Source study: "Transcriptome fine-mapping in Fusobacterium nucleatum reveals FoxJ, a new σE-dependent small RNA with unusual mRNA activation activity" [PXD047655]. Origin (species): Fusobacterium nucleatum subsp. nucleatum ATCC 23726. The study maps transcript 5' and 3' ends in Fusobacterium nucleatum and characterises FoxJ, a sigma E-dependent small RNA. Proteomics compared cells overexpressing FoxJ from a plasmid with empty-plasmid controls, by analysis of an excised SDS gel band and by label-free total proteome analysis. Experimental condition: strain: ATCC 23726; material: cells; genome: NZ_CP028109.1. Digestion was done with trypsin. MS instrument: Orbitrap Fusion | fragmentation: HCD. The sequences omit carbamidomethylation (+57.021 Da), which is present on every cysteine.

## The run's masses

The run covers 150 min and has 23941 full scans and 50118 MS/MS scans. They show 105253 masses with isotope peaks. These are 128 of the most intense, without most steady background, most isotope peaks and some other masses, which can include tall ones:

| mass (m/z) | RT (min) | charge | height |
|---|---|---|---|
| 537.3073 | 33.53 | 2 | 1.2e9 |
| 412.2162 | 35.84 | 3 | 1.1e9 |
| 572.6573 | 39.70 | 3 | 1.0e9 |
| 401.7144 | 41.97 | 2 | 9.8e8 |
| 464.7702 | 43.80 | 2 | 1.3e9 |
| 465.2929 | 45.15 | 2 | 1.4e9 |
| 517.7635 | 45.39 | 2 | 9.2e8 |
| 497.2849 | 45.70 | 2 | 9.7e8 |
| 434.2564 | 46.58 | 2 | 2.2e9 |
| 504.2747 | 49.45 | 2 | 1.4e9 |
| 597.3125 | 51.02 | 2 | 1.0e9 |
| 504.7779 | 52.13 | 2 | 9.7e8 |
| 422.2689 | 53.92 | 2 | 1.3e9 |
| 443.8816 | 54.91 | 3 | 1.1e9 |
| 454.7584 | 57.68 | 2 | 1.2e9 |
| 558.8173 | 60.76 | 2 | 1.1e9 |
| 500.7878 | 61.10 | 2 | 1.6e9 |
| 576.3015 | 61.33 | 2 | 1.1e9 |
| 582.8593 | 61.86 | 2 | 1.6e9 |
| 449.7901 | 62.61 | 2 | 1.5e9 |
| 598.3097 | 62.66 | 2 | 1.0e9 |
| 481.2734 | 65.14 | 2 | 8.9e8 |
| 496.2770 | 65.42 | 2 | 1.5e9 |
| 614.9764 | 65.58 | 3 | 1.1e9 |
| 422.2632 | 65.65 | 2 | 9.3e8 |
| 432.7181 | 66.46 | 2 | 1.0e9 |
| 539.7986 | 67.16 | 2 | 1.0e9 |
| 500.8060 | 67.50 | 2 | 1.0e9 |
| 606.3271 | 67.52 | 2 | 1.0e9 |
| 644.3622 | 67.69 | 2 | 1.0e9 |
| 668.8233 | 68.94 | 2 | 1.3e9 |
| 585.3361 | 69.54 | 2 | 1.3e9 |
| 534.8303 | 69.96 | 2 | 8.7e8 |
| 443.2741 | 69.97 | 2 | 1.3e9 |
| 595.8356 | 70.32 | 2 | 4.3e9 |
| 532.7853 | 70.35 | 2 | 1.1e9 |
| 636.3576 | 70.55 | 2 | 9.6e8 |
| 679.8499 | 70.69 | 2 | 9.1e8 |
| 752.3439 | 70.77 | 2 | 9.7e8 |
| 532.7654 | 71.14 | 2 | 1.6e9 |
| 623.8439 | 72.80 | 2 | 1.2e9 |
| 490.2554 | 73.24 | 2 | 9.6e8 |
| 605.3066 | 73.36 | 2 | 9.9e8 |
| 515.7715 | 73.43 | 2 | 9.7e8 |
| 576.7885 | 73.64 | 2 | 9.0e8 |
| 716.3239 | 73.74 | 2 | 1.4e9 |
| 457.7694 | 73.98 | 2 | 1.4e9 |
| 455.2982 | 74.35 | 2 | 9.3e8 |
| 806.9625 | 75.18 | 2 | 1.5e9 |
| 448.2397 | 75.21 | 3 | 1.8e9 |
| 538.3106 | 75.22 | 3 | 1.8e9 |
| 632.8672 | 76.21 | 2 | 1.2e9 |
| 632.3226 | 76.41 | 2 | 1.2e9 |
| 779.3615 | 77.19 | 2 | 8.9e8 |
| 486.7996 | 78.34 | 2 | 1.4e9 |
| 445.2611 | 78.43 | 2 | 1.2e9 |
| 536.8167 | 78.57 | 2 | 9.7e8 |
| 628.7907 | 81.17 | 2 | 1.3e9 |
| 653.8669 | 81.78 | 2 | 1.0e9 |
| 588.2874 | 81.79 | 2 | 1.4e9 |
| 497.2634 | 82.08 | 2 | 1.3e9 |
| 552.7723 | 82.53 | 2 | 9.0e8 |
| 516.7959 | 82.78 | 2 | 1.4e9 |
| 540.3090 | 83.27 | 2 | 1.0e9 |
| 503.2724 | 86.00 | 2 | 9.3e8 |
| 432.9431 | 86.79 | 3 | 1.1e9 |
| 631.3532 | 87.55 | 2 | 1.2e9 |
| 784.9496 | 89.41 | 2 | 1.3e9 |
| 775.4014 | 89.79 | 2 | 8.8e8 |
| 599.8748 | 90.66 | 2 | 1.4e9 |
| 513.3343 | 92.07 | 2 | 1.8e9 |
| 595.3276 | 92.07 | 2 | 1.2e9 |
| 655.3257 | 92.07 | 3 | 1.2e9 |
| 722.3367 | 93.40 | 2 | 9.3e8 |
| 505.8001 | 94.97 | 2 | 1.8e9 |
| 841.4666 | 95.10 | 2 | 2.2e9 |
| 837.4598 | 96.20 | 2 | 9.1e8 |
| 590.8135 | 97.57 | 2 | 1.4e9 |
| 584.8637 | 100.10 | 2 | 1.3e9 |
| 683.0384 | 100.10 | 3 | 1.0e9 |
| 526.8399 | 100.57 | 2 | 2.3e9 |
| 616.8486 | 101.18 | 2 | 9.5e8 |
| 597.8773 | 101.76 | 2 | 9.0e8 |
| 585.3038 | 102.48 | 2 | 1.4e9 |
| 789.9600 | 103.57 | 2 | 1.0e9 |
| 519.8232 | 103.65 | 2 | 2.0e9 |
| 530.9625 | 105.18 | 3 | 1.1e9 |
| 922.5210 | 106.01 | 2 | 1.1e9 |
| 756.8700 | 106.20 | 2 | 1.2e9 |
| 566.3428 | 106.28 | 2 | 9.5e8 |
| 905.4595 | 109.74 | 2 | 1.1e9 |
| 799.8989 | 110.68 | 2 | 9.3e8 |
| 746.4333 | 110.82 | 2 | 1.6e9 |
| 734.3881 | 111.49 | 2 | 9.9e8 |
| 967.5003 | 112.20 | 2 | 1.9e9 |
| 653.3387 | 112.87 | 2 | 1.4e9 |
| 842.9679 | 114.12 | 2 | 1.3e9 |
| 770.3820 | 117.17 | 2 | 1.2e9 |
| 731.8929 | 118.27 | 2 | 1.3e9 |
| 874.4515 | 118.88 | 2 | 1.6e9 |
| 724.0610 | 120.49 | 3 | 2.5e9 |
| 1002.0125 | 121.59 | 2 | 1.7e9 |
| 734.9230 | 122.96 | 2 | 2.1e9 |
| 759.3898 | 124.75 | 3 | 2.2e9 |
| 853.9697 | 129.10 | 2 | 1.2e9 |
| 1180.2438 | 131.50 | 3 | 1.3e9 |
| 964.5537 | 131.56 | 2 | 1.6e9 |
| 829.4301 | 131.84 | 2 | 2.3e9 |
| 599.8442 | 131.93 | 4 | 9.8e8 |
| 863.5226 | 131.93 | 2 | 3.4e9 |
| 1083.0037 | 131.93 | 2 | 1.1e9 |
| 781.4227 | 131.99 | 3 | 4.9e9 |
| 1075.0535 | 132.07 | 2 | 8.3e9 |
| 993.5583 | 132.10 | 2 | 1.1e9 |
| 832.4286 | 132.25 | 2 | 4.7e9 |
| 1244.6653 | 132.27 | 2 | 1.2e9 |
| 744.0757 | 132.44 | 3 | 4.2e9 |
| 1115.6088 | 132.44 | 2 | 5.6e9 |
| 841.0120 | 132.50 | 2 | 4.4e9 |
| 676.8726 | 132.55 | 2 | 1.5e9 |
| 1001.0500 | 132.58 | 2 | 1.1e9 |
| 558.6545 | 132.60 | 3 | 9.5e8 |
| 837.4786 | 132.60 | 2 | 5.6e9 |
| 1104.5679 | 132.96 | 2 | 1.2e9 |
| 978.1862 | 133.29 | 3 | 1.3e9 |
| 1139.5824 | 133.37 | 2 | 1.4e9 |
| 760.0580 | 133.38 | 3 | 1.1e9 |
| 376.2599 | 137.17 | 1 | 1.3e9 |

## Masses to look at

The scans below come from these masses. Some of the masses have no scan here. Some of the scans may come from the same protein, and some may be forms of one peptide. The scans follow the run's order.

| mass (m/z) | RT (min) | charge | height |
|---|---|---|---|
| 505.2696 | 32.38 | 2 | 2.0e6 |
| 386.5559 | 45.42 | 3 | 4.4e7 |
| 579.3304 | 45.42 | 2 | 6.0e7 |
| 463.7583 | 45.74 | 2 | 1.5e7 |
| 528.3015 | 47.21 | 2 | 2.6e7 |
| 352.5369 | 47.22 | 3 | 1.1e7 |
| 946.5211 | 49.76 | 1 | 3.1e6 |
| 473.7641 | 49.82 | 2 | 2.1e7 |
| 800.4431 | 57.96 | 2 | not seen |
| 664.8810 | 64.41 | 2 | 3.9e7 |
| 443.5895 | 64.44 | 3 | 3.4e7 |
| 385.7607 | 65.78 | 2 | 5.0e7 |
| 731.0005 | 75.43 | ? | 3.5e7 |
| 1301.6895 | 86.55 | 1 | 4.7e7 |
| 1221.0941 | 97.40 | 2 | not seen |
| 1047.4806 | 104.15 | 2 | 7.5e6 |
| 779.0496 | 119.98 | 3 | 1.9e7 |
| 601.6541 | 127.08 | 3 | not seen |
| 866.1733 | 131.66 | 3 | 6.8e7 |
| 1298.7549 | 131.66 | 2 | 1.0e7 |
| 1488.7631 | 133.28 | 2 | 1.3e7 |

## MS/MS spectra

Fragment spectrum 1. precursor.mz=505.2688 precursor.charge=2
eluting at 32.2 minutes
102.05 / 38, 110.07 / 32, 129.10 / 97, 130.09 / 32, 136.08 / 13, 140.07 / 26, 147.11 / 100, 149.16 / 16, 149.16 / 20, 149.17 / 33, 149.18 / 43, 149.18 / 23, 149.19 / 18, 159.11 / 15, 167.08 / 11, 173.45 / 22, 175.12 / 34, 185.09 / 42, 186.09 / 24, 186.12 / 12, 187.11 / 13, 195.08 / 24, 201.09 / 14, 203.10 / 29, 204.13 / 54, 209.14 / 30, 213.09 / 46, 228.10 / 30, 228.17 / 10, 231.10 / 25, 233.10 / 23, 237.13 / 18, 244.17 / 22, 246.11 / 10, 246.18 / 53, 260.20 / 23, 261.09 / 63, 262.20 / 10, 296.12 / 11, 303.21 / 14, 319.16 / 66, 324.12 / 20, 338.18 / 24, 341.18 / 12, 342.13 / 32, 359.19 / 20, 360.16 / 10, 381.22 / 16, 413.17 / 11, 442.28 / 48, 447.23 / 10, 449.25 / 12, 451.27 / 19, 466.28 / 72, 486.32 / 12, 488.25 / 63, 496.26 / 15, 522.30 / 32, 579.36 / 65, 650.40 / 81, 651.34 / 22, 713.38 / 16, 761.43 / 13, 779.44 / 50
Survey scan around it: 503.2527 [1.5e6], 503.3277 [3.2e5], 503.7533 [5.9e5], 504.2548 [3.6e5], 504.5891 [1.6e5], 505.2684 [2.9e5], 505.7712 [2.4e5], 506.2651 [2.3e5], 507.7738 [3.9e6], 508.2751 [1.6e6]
Explained peaks: 147.11: y1, 303.21: y2, 466.28: y3, 579.36: y4, 650.40: y5, 779.44: y6, 231.10: b2, 129.10: y1-H2O, 130.09: y1-NH3, 449.25: y3-NH3, 761.43: y6-H2O, 381.22: y6-H2O++, 213.09: b2-H2O, 342.13: b3-H2O, 413.17: b4-H2O, 102.05: a1, 203.10: a2, 496.26: parent-H2O++, 136.08: imm(Y)
Putative peptide: ETEAIYRK
Confidence: near certain, 99%

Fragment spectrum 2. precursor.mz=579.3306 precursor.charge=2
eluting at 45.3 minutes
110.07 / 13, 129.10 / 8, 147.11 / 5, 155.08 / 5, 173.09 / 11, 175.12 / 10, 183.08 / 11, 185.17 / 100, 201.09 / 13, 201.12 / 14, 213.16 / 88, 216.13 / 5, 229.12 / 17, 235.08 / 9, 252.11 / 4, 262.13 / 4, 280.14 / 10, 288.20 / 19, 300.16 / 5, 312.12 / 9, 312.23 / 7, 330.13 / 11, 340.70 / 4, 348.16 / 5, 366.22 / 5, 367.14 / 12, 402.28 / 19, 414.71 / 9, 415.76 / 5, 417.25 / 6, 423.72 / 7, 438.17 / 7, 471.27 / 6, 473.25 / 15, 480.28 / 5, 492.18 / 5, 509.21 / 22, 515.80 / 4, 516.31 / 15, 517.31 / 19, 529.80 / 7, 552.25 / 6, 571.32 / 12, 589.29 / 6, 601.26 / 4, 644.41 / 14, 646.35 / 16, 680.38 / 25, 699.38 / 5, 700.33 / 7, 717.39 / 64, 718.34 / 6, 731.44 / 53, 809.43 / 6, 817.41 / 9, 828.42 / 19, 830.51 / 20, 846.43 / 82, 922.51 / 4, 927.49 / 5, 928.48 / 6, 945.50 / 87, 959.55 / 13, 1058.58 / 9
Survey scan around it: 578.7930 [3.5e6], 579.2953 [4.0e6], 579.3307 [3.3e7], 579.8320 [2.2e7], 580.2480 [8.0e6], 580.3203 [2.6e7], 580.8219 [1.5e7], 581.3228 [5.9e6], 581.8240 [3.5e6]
Explained peaks: 147.11: y1, 402.28: y3, 517.31: y4, 646.35: y5, 717.39: y6, 846.43: y7, 423.72: y7++, 945.50: y8, 473.25: y8++, 1058.58: y9, 529.80: y9++, 213.16: b2, 312.23: b3, 129.10: y1-H2O, 699.38: y6-H2O, 828.42: y7-H2O, 414.71: y7-H2O++, 927.49: y8-H2O, 928.48: y8-NH3, 185.17: a2, 201.12: int VE-CO, 229.12: int VE, 300.16: int VEA
Putative peptide: VLVEAEDRVK
Confidence: near certain, 99%
Likely also present: EAEVSKVEIR (2+, m/z 580.32): 175.12: y1, 201.09: b2, 288.20: y2, 330.13: b3, 417.25: y3, 516.31: y4, 644.41: y5, 731.44: y6, 830.51: y7, 959.55: y8

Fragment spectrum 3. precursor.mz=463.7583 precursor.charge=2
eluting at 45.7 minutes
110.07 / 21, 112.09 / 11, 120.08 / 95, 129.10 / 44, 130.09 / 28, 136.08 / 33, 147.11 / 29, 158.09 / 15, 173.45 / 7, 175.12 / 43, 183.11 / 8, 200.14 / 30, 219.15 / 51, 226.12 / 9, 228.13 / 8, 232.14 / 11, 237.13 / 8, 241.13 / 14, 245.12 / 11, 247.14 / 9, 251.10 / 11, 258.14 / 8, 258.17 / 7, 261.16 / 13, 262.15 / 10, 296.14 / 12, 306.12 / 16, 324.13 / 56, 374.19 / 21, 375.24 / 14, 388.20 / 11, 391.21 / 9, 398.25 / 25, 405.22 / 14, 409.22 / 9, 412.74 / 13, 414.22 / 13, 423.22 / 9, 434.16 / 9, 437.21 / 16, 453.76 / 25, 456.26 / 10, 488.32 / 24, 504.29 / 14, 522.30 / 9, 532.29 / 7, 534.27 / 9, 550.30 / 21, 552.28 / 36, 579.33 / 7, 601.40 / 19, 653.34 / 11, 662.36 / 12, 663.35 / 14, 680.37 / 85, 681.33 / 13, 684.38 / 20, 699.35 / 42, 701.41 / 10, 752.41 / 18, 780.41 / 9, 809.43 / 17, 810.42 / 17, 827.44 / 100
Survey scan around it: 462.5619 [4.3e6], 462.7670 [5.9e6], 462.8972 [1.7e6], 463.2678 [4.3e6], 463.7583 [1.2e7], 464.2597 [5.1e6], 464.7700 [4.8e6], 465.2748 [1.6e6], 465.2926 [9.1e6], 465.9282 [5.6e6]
Explained peaks: 147.11: y1, 423.22: y3, 579.33: y4, 680.37: y5, 827.44: y6, 414.22: y6++, 247.14: b2, 504.29: b4, 780.41: b6, 129.10: y1-H2O, 130.09: y1-NH3, 258.14: y2-H2O, 662.36: y5-H2O, 663.35: y5-NH3, 809.43: y6-H2O, 810.42: y6-NH3, 219.15: a2, 752.41: a6, 405.22: int FTR, 534.27: int TRFE, 112.09: imm(R-NH3), 120.08: imm(F)
Putative peptide: VFTRFEK
Confidence: near certain, 99%

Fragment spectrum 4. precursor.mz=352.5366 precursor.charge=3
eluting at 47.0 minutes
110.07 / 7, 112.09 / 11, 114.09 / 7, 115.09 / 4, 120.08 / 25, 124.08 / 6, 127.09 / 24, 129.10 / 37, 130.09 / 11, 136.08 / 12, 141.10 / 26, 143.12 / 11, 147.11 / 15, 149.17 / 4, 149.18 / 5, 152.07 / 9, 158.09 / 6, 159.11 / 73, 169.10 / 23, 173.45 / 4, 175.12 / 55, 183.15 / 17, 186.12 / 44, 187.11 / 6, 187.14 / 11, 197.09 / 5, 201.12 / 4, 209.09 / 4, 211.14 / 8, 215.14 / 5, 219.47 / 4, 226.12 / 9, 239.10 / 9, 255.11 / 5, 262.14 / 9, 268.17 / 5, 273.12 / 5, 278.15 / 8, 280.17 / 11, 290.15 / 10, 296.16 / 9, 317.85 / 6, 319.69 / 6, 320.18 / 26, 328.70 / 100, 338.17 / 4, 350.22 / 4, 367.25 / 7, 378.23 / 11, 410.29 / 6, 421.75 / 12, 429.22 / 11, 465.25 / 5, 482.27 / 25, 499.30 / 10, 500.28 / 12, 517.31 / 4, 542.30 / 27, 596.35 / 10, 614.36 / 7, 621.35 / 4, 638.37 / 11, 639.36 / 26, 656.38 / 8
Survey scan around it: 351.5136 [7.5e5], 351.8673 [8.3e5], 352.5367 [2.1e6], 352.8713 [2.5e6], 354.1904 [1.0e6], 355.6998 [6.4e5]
Explained peaks: 175.12: y1, 290.15: y2, 280.17: y4++, 656.38: y5, 328.70: y5++, 378.23: y6++, 421.75: y7++, 158.09: y1-NH3, 273.12: y2-NH3, 429.22: y3-NH3, 542.30: y4-NH3, 638.37: y5-H2O, 639.36: y5-NH3, 319.69: y5-H2O++, 320.18: y5-NH3++, 197.09: b2-NH3, 186.12: a2, 159.11: int VS-CO, 169.10: int VS-H2O, 183.15: int PL-CO, 187.11: int VS, 211.14: int PL, 367.25: int PLR, 482.27: int PLRD, 112.09: imm(R-NH3)
Putative peptide: NVSVPLRDR
Confidence: near certain, 99%

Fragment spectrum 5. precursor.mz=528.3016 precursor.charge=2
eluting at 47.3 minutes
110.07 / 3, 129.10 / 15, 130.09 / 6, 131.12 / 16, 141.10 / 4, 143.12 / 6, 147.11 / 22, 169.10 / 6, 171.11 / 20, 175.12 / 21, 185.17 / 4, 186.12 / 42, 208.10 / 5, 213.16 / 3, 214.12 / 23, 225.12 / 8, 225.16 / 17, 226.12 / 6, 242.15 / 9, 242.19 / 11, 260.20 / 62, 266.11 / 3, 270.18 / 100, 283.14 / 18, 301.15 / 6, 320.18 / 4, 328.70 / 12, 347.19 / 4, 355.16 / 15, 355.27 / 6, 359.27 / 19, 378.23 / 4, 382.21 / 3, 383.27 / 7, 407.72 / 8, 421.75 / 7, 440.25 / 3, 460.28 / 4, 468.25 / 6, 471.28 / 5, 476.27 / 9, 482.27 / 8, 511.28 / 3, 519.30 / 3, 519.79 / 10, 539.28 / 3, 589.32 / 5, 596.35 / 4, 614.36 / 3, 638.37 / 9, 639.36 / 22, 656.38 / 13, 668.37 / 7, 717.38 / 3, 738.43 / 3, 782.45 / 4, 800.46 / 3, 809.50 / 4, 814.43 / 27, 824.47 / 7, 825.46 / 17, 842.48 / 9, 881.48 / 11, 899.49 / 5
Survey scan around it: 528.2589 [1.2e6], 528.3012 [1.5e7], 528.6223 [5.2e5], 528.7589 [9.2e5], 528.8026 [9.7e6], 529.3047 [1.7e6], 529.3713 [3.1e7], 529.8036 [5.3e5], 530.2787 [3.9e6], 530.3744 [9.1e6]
Same neutral mass as scan 4, at another charge and at about the same time. The peaks in common include that scan's y1, y5, y5++, y6++ and y7++.
Explained peaks: 175.12: y1, 656.38: y5, 328.70: y5++, 378.23: y6++, 842.48: y7, 421.75: y7++, 471.28: y8++, 214.12: b2, 301.15: b3, 881.48: b8, 638.37: y5-H2O, 639.36: y5-NH3, 320.18: y5-NH3++, 738.43: y6-NH3, 824.47: y7-H2O, 825.46: y7-NH3, 283.14: b3-H2O, 382.21: b4-H2O, 186.12: a2, 519.30: parent-H2O++, 519.79: parent-NH3++, 482.27: int PLRD
Putative peptide: NVSVPLRDR
Confidence: near certain, 99%
Likely also present: LQPQEIAEK (2+, m/z 528.29): 147.11: y1, 242.15: b2, 347.19: y3, 460.28: y4, 589.32: y5, 717.38: y6, 814.43: y7

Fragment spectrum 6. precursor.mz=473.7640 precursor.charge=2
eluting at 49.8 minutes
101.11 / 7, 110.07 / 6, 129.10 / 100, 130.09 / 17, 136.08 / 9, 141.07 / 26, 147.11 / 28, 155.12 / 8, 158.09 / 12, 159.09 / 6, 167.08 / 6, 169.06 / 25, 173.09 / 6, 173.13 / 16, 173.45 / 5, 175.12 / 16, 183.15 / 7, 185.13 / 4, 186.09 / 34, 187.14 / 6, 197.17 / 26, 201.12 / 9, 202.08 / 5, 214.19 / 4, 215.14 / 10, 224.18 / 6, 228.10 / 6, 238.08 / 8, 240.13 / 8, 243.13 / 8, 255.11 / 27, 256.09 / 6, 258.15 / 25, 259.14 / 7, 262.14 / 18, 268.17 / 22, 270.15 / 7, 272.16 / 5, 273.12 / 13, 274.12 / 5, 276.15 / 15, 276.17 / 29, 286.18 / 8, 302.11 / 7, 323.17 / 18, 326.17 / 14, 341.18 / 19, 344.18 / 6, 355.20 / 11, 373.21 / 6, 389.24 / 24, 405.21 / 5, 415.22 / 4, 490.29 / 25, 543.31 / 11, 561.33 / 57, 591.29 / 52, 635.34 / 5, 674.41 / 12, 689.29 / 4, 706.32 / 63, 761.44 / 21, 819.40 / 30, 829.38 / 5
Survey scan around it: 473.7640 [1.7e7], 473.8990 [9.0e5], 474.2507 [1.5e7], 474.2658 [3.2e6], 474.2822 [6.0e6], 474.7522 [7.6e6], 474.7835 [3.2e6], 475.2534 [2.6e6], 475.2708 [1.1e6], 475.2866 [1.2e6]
Explained peaks: 147.11: y1, 276.15: y2, 389.24: y3, 490.29: y4, 561.33: y5, 674.41: y6, 761.44: y7, 186.09: b2, 273.12: b3, 129.10: y1-H2O, 130.09: y1-NH3, 258.15: y2-H2O, 543.31: y5-H2O, 272.16: y5-H2O++, 169.06: b2-NH3, 255.11: b3-H2O, 256.09: b3-NH3, 158.09: a2, 268.17: int IAT-H2O, 286.18: int IAT, 326.17: int TLE-H2O, 344.18: int TLE, 373.21: int SIAT, 415.22: int ATLE, 101.11: imm(K)
Putative peptide: ANSIATLEK
Confidence: near certain, 99%
Likely also present: KIDWETR (2+, m/z 474.25): 175.12: y1, 276.17: y2, 405.21: y3, 591.29: y4, 706.32: y5, 819.40: y6

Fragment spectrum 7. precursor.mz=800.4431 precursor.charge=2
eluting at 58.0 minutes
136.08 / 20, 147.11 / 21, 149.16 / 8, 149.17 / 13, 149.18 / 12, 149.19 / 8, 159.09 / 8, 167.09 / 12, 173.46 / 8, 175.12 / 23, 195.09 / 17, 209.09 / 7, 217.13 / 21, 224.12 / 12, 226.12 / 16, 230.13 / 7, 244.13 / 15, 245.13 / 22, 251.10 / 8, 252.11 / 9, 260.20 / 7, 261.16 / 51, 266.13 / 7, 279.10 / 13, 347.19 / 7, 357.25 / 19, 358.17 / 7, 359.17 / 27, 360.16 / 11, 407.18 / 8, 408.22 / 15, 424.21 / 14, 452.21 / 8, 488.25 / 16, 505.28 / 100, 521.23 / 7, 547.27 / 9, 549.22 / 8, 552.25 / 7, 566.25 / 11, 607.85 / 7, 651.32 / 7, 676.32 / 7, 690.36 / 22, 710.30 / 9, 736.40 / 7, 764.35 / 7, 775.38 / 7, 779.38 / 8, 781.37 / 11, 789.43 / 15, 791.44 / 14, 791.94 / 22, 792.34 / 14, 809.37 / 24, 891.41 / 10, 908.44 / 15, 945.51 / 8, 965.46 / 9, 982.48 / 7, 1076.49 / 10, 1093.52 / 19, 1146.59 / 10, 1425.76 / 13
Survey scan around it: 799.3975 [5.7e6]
Explained peaks: 175.12: y1, 607.85: y10++, 736.40: y12++, 1425.76: b12, 791.44: parent-H2O++, 791.94: parent-NH3++
Putative peptide: KQEILEISNVRDR
Confidence: very likely, 90%

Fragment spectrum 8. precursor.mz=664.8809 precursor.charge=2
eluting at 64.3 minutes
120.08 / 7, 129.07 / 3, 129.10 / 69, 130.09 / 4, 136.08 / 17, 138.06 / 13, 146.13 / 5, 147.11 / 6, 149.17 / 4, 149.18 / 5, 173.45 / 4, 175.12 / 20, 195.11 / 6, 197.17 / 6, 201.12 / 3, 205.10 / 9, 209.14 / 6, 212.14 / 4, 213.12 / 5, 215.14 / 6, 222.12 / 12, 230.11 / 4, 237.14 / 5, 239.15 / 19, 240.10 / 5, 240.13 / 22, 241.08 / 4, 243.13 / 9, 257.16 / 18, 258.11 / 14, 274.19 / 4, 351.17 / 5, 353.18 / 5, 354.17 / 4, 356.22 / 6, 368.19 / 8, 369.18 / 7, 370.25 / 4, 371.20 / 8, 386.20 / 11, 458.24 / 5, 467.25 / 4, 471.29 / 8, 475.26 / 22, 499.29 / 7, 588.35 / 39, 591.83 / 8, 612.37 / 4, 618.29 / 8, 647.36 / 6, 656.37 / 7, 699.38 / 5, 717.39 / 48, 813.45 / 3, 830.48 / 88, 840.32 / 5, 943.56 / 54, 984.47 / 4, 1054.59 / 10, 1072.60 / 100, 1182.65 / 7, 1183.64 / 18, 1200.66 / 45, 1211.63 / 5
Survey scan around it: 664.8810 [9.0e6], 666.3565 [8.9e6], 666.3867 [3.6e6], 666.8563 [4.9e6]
Explained peaks: 175.12: y1, 274.19: y2, 475.26: y4, 588.35: y5, 717.39: y6, 830.48: y7, 943.56: y8, 1072.60: y9, 1200.66: y10, 257.16: b2, 386.20: b3, 499.29: b4, 612.37: b5, 458.24: y4-NH3, 699.38: y6-H2O, 813.45: y7-NH3, 1054.59: y9-H2O, 1182.65: y10-H2O, 1183.64: y10-NH3, 591.83: y10-H2O++, 239.15: b2-H2O, 240.13: b2-NH3, 368.19: b3-H2O, 369.18: b3-NH3, 471.29: a4, 656.37: parent-NH3++, 201.12: int IS, 215.14: int EI-CO, 230.11: int QE-CO, 240.10: int QE-H2O, 243.13: int EI, 258.11: int QE, 353.18: int QEI-H2O, 356.22: int EIL, 371.20: int QEI
Putative peptide: KQEILEISNVR
Confidence: near certain, 99%

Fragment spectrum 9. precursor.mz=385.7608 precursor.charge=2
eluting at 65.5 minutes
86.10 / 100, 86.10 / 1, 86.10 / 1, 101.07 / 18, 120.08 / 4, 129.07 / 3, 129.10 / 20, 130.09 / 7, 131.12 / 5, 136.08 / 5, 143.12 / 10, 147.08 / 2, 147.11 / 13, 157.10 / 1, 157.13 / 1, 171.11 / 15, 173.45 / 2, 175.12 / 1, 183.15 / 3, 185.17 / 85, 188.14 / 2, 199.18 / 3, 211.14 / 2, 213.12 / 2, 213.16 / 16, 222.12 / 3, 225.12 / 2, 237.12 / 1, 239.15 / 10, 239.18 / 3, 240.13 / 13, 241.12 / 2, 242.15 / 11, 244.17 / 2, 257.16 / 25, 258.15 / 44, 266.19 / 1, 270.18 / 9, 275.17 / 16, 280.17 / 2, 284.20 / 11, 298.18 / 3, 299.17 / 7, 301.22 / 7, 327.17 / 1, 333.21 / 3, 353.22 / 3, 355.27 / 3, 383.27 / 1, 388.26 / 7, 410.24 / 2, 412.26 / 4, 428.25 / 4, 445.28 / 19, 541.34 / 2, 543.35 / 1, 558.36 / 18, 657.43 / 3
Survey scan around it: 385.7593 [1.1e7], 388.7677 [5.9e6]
Explained peaks: 147.11: y1, 275.17: y2, 388.26: y3, 445.28: y4, 558.36: y5, 657.43: y6, 213.16: b2, 383.27: b4, 129.10: y1-H2O, 130.09: y1-NH3, 257.16: y2-H2O, 258.15: y2-NH3, 428.25: y4-NH3, 541.34: y5-NH3, 185.17: a2, 355.27: a4, 143.12: int LG-CO, 171.11: int LG, 242.15: int LQ, 270.18: int VLG, 284.20: int LGL, 299.17: int GLQ, 412.26: int LGLQ, 86.10: imm(L/I), 101.07: imm(Q)
Putative peptide: LVLGLQK
Confidence: near certain, 99%

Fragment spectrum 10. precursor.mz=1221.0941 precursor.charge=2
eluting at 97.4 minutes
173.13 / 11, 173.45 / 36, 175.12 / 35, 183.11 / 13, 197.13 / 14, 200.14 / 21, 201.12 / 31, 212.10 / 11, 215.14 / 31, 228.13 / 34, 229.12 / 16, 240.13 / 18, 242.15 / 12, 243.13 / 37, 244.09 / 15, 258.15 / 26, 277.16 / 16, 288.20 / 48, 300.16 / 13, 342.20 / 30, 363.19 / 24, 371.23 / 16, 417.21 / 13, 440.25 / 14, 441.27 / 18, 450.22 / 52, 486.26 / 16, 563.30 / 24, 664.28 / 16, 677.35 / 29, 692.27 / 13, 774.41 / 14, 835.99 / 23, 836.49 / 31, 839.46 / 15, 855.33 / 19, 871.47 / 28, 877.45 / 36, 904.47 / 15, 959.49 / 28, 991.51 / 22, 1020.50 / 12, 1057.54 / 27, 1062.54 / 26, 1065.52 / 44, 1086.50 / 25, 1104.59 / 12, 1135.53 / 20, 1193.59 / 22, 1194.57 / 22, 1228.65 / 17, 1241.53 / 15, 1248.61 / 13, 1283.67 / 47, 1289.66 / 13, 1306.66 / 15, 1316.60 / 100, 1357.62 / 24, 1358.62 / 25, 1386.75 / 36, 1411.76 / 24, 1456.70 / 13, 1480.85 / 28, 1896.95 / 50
Explained peaks: 363.19: y3, 450.22: y4, 563.30: y5, 677.35: y6, 904.47: y8, 991.51: y9, 1062.54: y10, 1193.59: y11, 1306.66: y12, 371.23: b3, 486.26: b4, 1020.50: b9, 1135.53: b10, 1248.61: b11, 258.15: y2-H2O, 342.20: int LDI
Putative peptide: KIEDYSNGLDIMASNLNISSEK
Confidence: near certain, 99%

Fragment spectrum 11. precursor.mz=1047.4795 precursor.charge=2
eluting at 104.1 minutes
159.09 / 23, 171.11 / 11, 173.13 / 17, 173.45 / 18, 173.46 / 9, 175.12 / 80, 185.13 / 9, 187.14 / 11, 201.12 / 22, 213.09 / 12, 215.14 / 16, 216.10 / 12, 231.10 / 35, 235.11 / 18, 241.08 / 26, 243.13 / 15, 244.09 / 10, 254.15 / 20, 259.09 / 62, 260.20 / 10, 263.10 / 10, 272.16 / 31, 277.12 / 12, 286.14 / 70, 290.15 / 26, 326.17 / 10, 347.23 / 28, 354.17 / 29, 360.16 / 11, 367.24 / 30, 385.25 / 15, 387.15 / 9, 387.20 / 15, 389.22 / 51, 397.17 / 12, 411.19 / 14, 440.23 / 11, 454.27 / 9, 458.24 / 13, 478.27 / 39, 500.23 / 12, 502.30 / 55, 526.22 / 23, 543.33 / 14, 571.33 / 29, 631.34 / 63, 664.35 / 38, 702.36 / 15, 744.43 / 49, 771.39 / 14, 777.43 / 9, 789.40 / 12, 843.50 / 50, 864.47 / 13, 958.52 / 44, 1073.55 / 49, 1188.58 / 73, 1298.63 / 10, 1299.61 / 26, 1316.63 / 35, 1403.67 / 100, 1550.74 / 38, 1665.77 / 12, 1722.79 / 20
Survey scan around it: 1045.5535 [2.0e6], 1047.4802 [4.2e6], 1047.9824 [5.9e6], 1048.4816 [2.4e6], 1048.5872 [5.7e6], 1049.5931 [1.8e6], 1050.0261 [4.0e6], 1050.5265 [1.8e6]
Explained peaks: 175.12: y1, 290.15: y2, 389.22: y3, 502.30: y4, 631.34: y5, 744.43: y6, 843.50: y7, 958.52: y8, 1073.55: y9, 1188.58: y10, 1316.63: y11, 1403.67: y12, 1550.74: y13, 1665.77: y14, 1722.79: y15, 259.09: b2, 1298.63: y11-H2O, 1299.61: y11-NH3, 241.08: b2-H2O, 354.17: b3-H2O, 411.19: b4-H2O, 526.22: b5-H2O, 231.10: a2, 171.11: int LG, 215.14: int EL-CO, 216.10: int SQ, 235.11: int FS, 243.13: int EL, 244.09: int QD, 263.10: int DF, 286.14: int LGD
Putative peptide: EELGDFSQDDDVIEIVDR
Confidence: near certain, 99%

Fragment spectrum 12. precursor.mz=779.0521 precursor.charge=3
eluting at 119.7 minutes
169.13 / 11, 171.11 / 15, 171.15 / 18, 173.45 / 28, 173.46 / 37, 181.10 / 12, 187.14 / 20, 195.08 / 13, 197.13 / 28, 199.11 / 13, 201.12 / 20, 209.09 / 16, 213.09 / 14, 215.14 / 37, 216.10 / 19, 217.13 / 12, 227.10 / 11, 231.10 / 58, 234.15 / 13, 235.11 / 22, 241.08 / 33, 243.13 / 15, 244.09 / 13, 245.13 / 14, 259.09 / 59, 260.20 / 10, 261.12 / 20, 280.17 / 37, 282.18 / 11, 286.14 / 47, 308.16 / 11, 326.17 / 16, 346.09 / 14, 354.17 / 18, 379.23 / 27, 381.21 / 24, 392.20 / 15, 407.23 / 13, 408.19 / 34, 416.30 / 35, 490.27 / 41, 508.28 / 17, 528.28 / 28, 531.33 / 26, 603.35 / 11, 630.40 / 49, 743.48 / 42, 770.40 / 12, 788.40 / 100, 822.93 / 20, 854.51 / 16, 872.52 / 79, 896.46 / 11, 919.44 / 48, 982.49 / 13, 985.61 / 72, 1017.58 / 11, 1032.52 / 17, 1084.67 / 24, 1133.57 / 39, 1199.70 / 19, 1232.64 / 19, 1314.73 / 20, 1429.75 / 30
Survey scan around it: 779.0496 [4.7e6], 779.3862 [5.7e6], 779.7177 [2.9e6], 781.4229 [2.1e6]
Compared with scan 11, the neutral mass is about 241.19 Da heavier. Shared peaks include scan 11's b2. Shifted by that mass: that scan's y1 to 416.30 (y3 here), y2 to 531.33 (y4 here), y3 to 630.40 (y5 here), y4 to 743.48 (y6 here), y5 to 872.52 (y7 here).
Explained peaks: 260.20: y2, 416.30: y3, 531.33: y4, 630.40: y5, 743.48: y6, 872.52: y7, 985.61: y8, 1084.67: y9, 1199.70: y10, 1314.73: y11, 1429.75: y12, 822.93: y14++, 896.46: y15++, 982.49: y17++, 259.09: b2, 854.51: y7-H2O, 770.40: y13-H2O++, 241.08: b2-H2O, 354.17: b3-H2O, 231.10: a2, 286.14: int LGD, 346.09: int DDD
Putative peptide: EELGDFSQDDDVIEIVDRLK
Confidence: near certain, 99%
Likely also present: EPVVTIMPYFFSK (2+, m/z 779.40): 227.10: b2, 234.15: y2, 326.17: b3, 381.21: y3, 528.28: y4, 788.40: y6, 919.44: y7, 1032.52: y8, 1133.57: y9, 1232.64: y10

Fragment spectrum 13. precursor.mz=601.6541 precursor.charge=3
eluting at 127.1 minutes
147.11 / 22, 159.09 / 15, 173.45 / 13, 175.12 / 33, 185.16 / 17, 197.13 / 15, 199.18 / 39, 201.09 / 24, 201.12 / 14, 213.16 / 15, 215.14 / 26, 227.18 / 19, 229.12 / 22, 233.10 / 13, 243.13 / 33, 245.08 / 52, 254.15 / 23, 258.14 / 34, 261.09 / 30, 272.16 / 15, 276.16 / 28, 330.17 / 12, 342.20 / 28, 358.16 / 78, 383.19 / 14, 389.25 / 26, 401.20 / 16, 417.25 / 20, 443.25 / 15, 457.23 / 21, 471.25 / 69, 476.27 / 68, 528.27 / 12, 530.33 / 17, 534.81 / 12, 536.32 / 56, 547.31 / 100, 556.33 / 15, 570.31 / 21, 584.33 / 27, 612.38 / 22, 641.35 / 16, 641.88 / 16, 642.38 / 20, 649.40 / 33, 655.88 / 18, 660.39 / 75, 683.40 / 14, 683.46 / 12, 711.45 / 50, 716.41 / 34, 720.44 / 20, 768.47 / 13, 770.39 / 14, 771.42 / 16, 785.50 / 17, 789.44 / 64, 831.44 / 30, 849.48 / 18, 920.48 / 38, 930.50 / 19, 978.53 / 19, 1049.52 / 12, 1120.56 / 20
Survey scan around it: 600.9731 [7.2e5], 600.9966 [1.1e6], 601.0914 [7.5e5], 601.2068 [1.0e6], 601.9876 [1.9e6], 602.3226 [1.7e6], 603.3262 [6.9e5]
Explained peaks: 147.11: y1, 276.16: y2, 476.27: y4, 547.31: y5, 660.39: y6, 789.44: y7, 920.48: y8, 1049.52: y9, 1120.56: y10, 227.18: b2, 342.20: b3, 471.25: b4, 584.33: b5, 683.40: b6, 258.14: y2-H2O, 642.38: y6-H2O, 771.42: y7-H2O, 199.18: a2, 443.25: a4, 556.33: a5, 185.16: int IV-CO, 201.09: int AE, 201.12: int SL, 213.16: int IV, 215.14: int EI-CO, 229.12: int LD, 233.10: int EM-CO, 243.13: int EI, 245.08: int DE, 254.15: int IAS-H2O, 261.09: int EM, 272.16: int IAS, 330.17: int SLE, 358.16: int LDE, 401.20: int EIAS, 457.23: int DEIV
Putative peptide: ILDEIVAEMEIASLEK
Confidence: near certain, 99%

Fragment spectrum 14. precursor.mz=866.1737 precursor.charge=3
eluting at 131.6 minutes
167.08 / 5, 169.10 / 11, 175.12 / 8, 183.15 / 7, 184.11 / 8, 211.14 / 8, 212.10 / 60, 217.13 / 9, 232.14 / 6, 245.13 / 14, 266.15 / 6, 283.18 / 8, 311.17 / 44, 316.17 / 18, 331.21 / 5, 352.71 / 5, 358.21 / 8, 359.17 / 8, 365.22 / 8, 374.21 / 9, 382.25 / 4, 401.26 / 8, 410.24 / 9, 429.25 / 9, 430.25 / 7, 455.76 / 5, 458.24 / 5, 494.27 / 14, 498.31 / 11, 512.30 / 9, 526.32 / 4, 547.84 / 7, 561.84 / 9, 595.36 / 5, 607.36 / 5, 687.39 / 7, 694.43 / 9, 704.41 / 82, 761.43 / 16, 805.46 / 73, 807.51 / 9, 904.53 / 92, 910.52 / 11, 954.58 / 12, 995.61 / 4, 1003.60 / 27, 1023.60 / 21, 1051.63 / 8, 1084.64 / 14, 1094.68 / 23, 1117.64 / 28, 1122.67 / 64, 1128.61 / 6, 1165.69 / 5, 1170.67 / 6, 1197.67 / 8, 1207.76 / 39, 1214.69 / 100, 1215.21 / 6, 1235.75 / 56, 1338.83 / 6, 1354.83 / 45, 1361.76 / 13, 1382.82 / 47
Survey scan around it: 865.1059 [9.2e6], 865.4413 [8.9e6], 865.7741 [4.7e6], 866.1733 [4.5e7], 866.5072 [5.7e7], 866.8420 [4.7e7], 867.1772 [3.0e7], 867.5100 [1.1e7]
Explained peaks: 175.12: y1, 232.14: y2, 331.21: y3, 494.27: y4, 607.36: y5, 704.41: y6, 352.71: y6++, 805.46: y7, 904.53: y8, 1003.60: y9, 1117.64: y10, 1214.69: y11, 1361.76: y12, 1084.64: y19++, 169.10: b2, 316.17: b3, 429.25: b4, 910.52: b8, 455.76: b8++, 1023.60: b9, 512.30: b9++, 1122.67: b10, 561.84: b10++, 1235.75: b11, 1382.82: b12, 687.39: y6-NH3, 1197.67: y11-NH3, 401.26: a4, 995.61: a9, 1094.68: a10, 1207.76: a11, 1354.83: a12, 183.15: int LP-CO, 184.11: int PN-CO, 211.14: int LP, 212.10: int PN, 217.13: int PF-CO, 245.13: int PF, 311.17: int PNV, 358.21: int PFL, 359.17: int FPN, 374.21: int PIY, 410.24: int PNVV, 458.24: int FPNV, 498.31: int IRDL, 595.36: int PIRDL, 694.43: int PIRDLV
Putative peptide: APFLPIRDLVIFPNVVTPIYVGR
Confidence: near certain, 99%

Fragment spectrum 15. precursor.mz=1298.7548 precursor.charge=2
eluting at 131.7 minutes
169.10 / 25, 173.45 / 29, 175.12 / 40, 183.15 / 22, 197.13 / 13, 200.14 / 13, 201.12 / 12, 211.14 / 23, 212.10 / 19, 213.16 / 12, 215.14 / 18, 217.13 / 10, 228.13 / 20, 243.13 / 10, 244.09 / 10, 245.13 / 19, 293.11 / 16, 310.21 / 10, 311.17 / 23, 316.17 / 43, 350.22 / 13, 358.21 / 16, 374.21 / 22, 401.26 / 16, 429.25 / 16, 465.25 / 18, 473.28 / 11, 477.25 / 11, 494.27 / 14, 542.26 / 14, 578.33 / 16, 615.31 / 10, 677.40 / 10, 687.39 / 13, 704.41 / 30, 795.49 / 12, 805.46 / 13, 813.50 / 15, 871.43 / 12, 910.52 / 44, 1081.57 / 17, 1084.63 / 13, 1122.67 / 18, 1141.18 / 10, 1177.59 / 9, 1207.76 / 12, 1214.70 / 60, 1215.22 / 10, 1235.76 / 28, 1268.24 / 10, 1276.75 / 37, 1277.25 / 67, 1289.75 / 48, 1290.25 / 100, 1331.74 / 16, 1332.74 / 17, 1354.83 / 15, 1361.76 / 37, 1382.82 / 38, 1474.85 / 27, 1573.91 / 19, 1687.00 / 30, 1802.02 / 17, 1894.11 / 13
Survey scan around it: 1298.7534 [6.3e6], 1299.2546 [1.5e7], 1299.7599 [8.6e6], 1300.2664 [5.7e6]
Same neutral mass as scan 14, in a different charge state and at about the same time. Shared peaks include scan 14's b12, y1, y4, y6, y7, y11, y12 and y19++.
Explained peaks: 175.12: y1, 494.27: y4, 704.41: y6, 805.46: y7, 1214.70: y11, 1361.76: y12, 1474.85: y13, 1573.91: y14, 1687.00: y15, 1802.02: y16, 1084.63: y19++, 1141.18: y20++, 169.10: b2, 316.17: b3, 429.25: b4, 795.49: b7, 910.52: b8, 1122.67: b10, 1235.76: b11, 1382.82: b12, 477.25: y4-NH3, 687.39: y6-NH3, 401.26: a4, 1207.76: a11, 1354.83: a12, 1289.75: parent-H2O++, 1290.25: parent-NH3++, 183.15: int LP-CO, 201.12: int VT, 211.14: int LP, 212.10: int PN, 213.16: int LV, 217.13: int PF-CO, 245.13: int PF, 311.17: int PNV, 358.21: int PFL, 374.21: int PIY, 473.28: int PIYV
Putative peptide: APFLPIRDLVIFPNVVTPIYVGR
Confidence: near certain, 99%

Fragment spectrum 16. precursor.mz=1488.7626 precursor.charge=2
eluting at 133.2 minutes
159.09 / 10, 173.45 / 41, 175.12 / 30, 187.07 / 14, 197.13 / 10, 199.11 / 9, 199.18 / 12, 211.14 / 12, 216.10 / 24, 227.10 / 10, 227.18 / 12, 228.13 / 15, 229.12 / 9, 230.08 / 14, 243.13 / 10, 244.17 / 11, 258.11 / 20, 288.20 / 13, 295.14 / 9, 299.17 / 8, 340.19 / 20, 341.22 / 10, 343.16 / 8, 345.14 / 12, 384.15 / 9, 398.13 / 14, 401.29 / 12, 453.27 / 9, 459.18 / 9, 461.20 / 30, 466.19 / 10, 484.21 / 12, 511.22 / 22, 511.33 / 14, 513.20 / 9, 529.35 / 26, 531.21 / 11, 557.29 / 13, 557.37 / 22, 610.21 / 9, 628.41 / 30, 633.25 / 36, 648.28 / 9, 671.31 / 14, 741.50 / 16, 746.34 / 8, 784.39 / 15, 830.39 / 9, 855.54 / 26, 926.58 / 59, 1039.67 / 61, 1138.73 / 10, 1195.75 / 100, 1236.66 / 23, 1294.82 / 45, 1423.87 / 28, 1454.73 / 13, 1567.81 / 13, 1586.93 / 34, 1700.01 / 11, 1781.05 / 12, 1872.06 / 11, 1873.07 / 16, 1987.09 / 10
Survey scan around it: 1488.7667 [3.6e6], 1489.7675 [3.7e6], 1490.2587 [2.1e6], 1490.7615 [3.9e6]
Explained peaks: 175.12: y1, 288.20: y2, 401.29: y3, 529.35: y4, 628.41: y5, 741.50: y6, 855.54: y7, 926.58: y8, 1039.67: y9, 1138.73: y10, 1195.75: y11, 1294.82: y12, 1423.87: y13, 1586.93: y14, 1700.01: y15, 1872.06: y17, 1987.09: y18, 187.07: b2, 531.21: b5, 384.15: b4-H2O, 513.20: b5-H2O, 199.11: int PT, 199.18: int II-CO, 216.10: int SQ, 227.18: int II, 228.13: int NI, 229.12: int DI, 258.11: int QE, 299.17: int IAN, 341.22: int IVQ, 345.14: int SQE, 459.18: int SQEN, 461.20: int PTFD, 633.25: int PTFDGD, 1873.07: y17 isotope
Putative peptide: DASQENPTFDGDIYEVGVIANIVQIIR
Confidence: very likely, 90%

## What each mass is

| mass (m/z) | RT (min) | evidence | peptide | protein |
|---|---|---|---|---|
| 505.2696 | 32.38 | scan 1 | ETEAIYRK | lon |
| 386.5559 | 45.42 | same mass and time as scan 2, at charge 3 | VLVEAEDRVK | lon |
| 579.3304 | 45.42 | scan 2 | VLVEAEDRVK | lon |
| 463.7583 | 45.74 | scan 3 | VFTRFEK | lon |
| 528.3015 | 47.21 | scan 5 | NVSVPLRDR | a variant or close relative of lon |
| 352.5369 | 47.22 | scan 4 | NVSVPLRDR | a variant or close relative of lon |
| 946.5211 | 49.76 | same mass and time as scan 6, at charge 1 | ANSIATLEK | lon |
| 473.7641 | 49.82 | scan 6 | ANSIATLEK | lon |
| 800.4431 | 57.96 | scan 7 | KQEILEISNVRDR | lon |
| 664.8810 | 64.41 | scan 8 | KQEILEISNVR | lon |
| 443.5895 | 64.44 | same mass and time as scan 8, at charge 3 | KQEILEISNVR | lon |
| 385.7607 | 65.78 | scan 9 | LVLGLQK | lon |
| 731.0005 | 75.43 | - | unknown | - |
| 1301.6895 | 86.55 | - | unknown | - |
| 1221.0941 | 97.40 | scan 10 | KIEDYSNGLDIMASNLNISSEK | lon |
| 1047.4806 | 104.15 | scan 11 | EELGDFSQDDDVIEIVDR | lon |
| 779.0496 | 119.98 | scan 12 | EELGDFSQDDDVIEIVDRLK | lon |
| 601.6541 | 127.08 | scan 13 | ILDEIVAEMEIASLEK | lon |
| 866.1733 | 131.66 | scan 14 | APFLPIRDLVIFPNVVTPIYVGR | lon |
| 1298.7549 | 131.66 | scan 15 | APFLPIRDLVIFPNVVTPIYVGR | lon |
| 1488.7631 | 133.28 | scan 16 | DASQENPTFDGDIYEVGVIANIVQIIR | lon |

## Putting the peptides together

- Scans 1, 2, 3, 4, 5, 6, 7, 8, 9, 10, 11, 12, 13, 14, 15 and 16: 14 peptides of Lon protease (lon, Q8RHK0) or of its close relatives.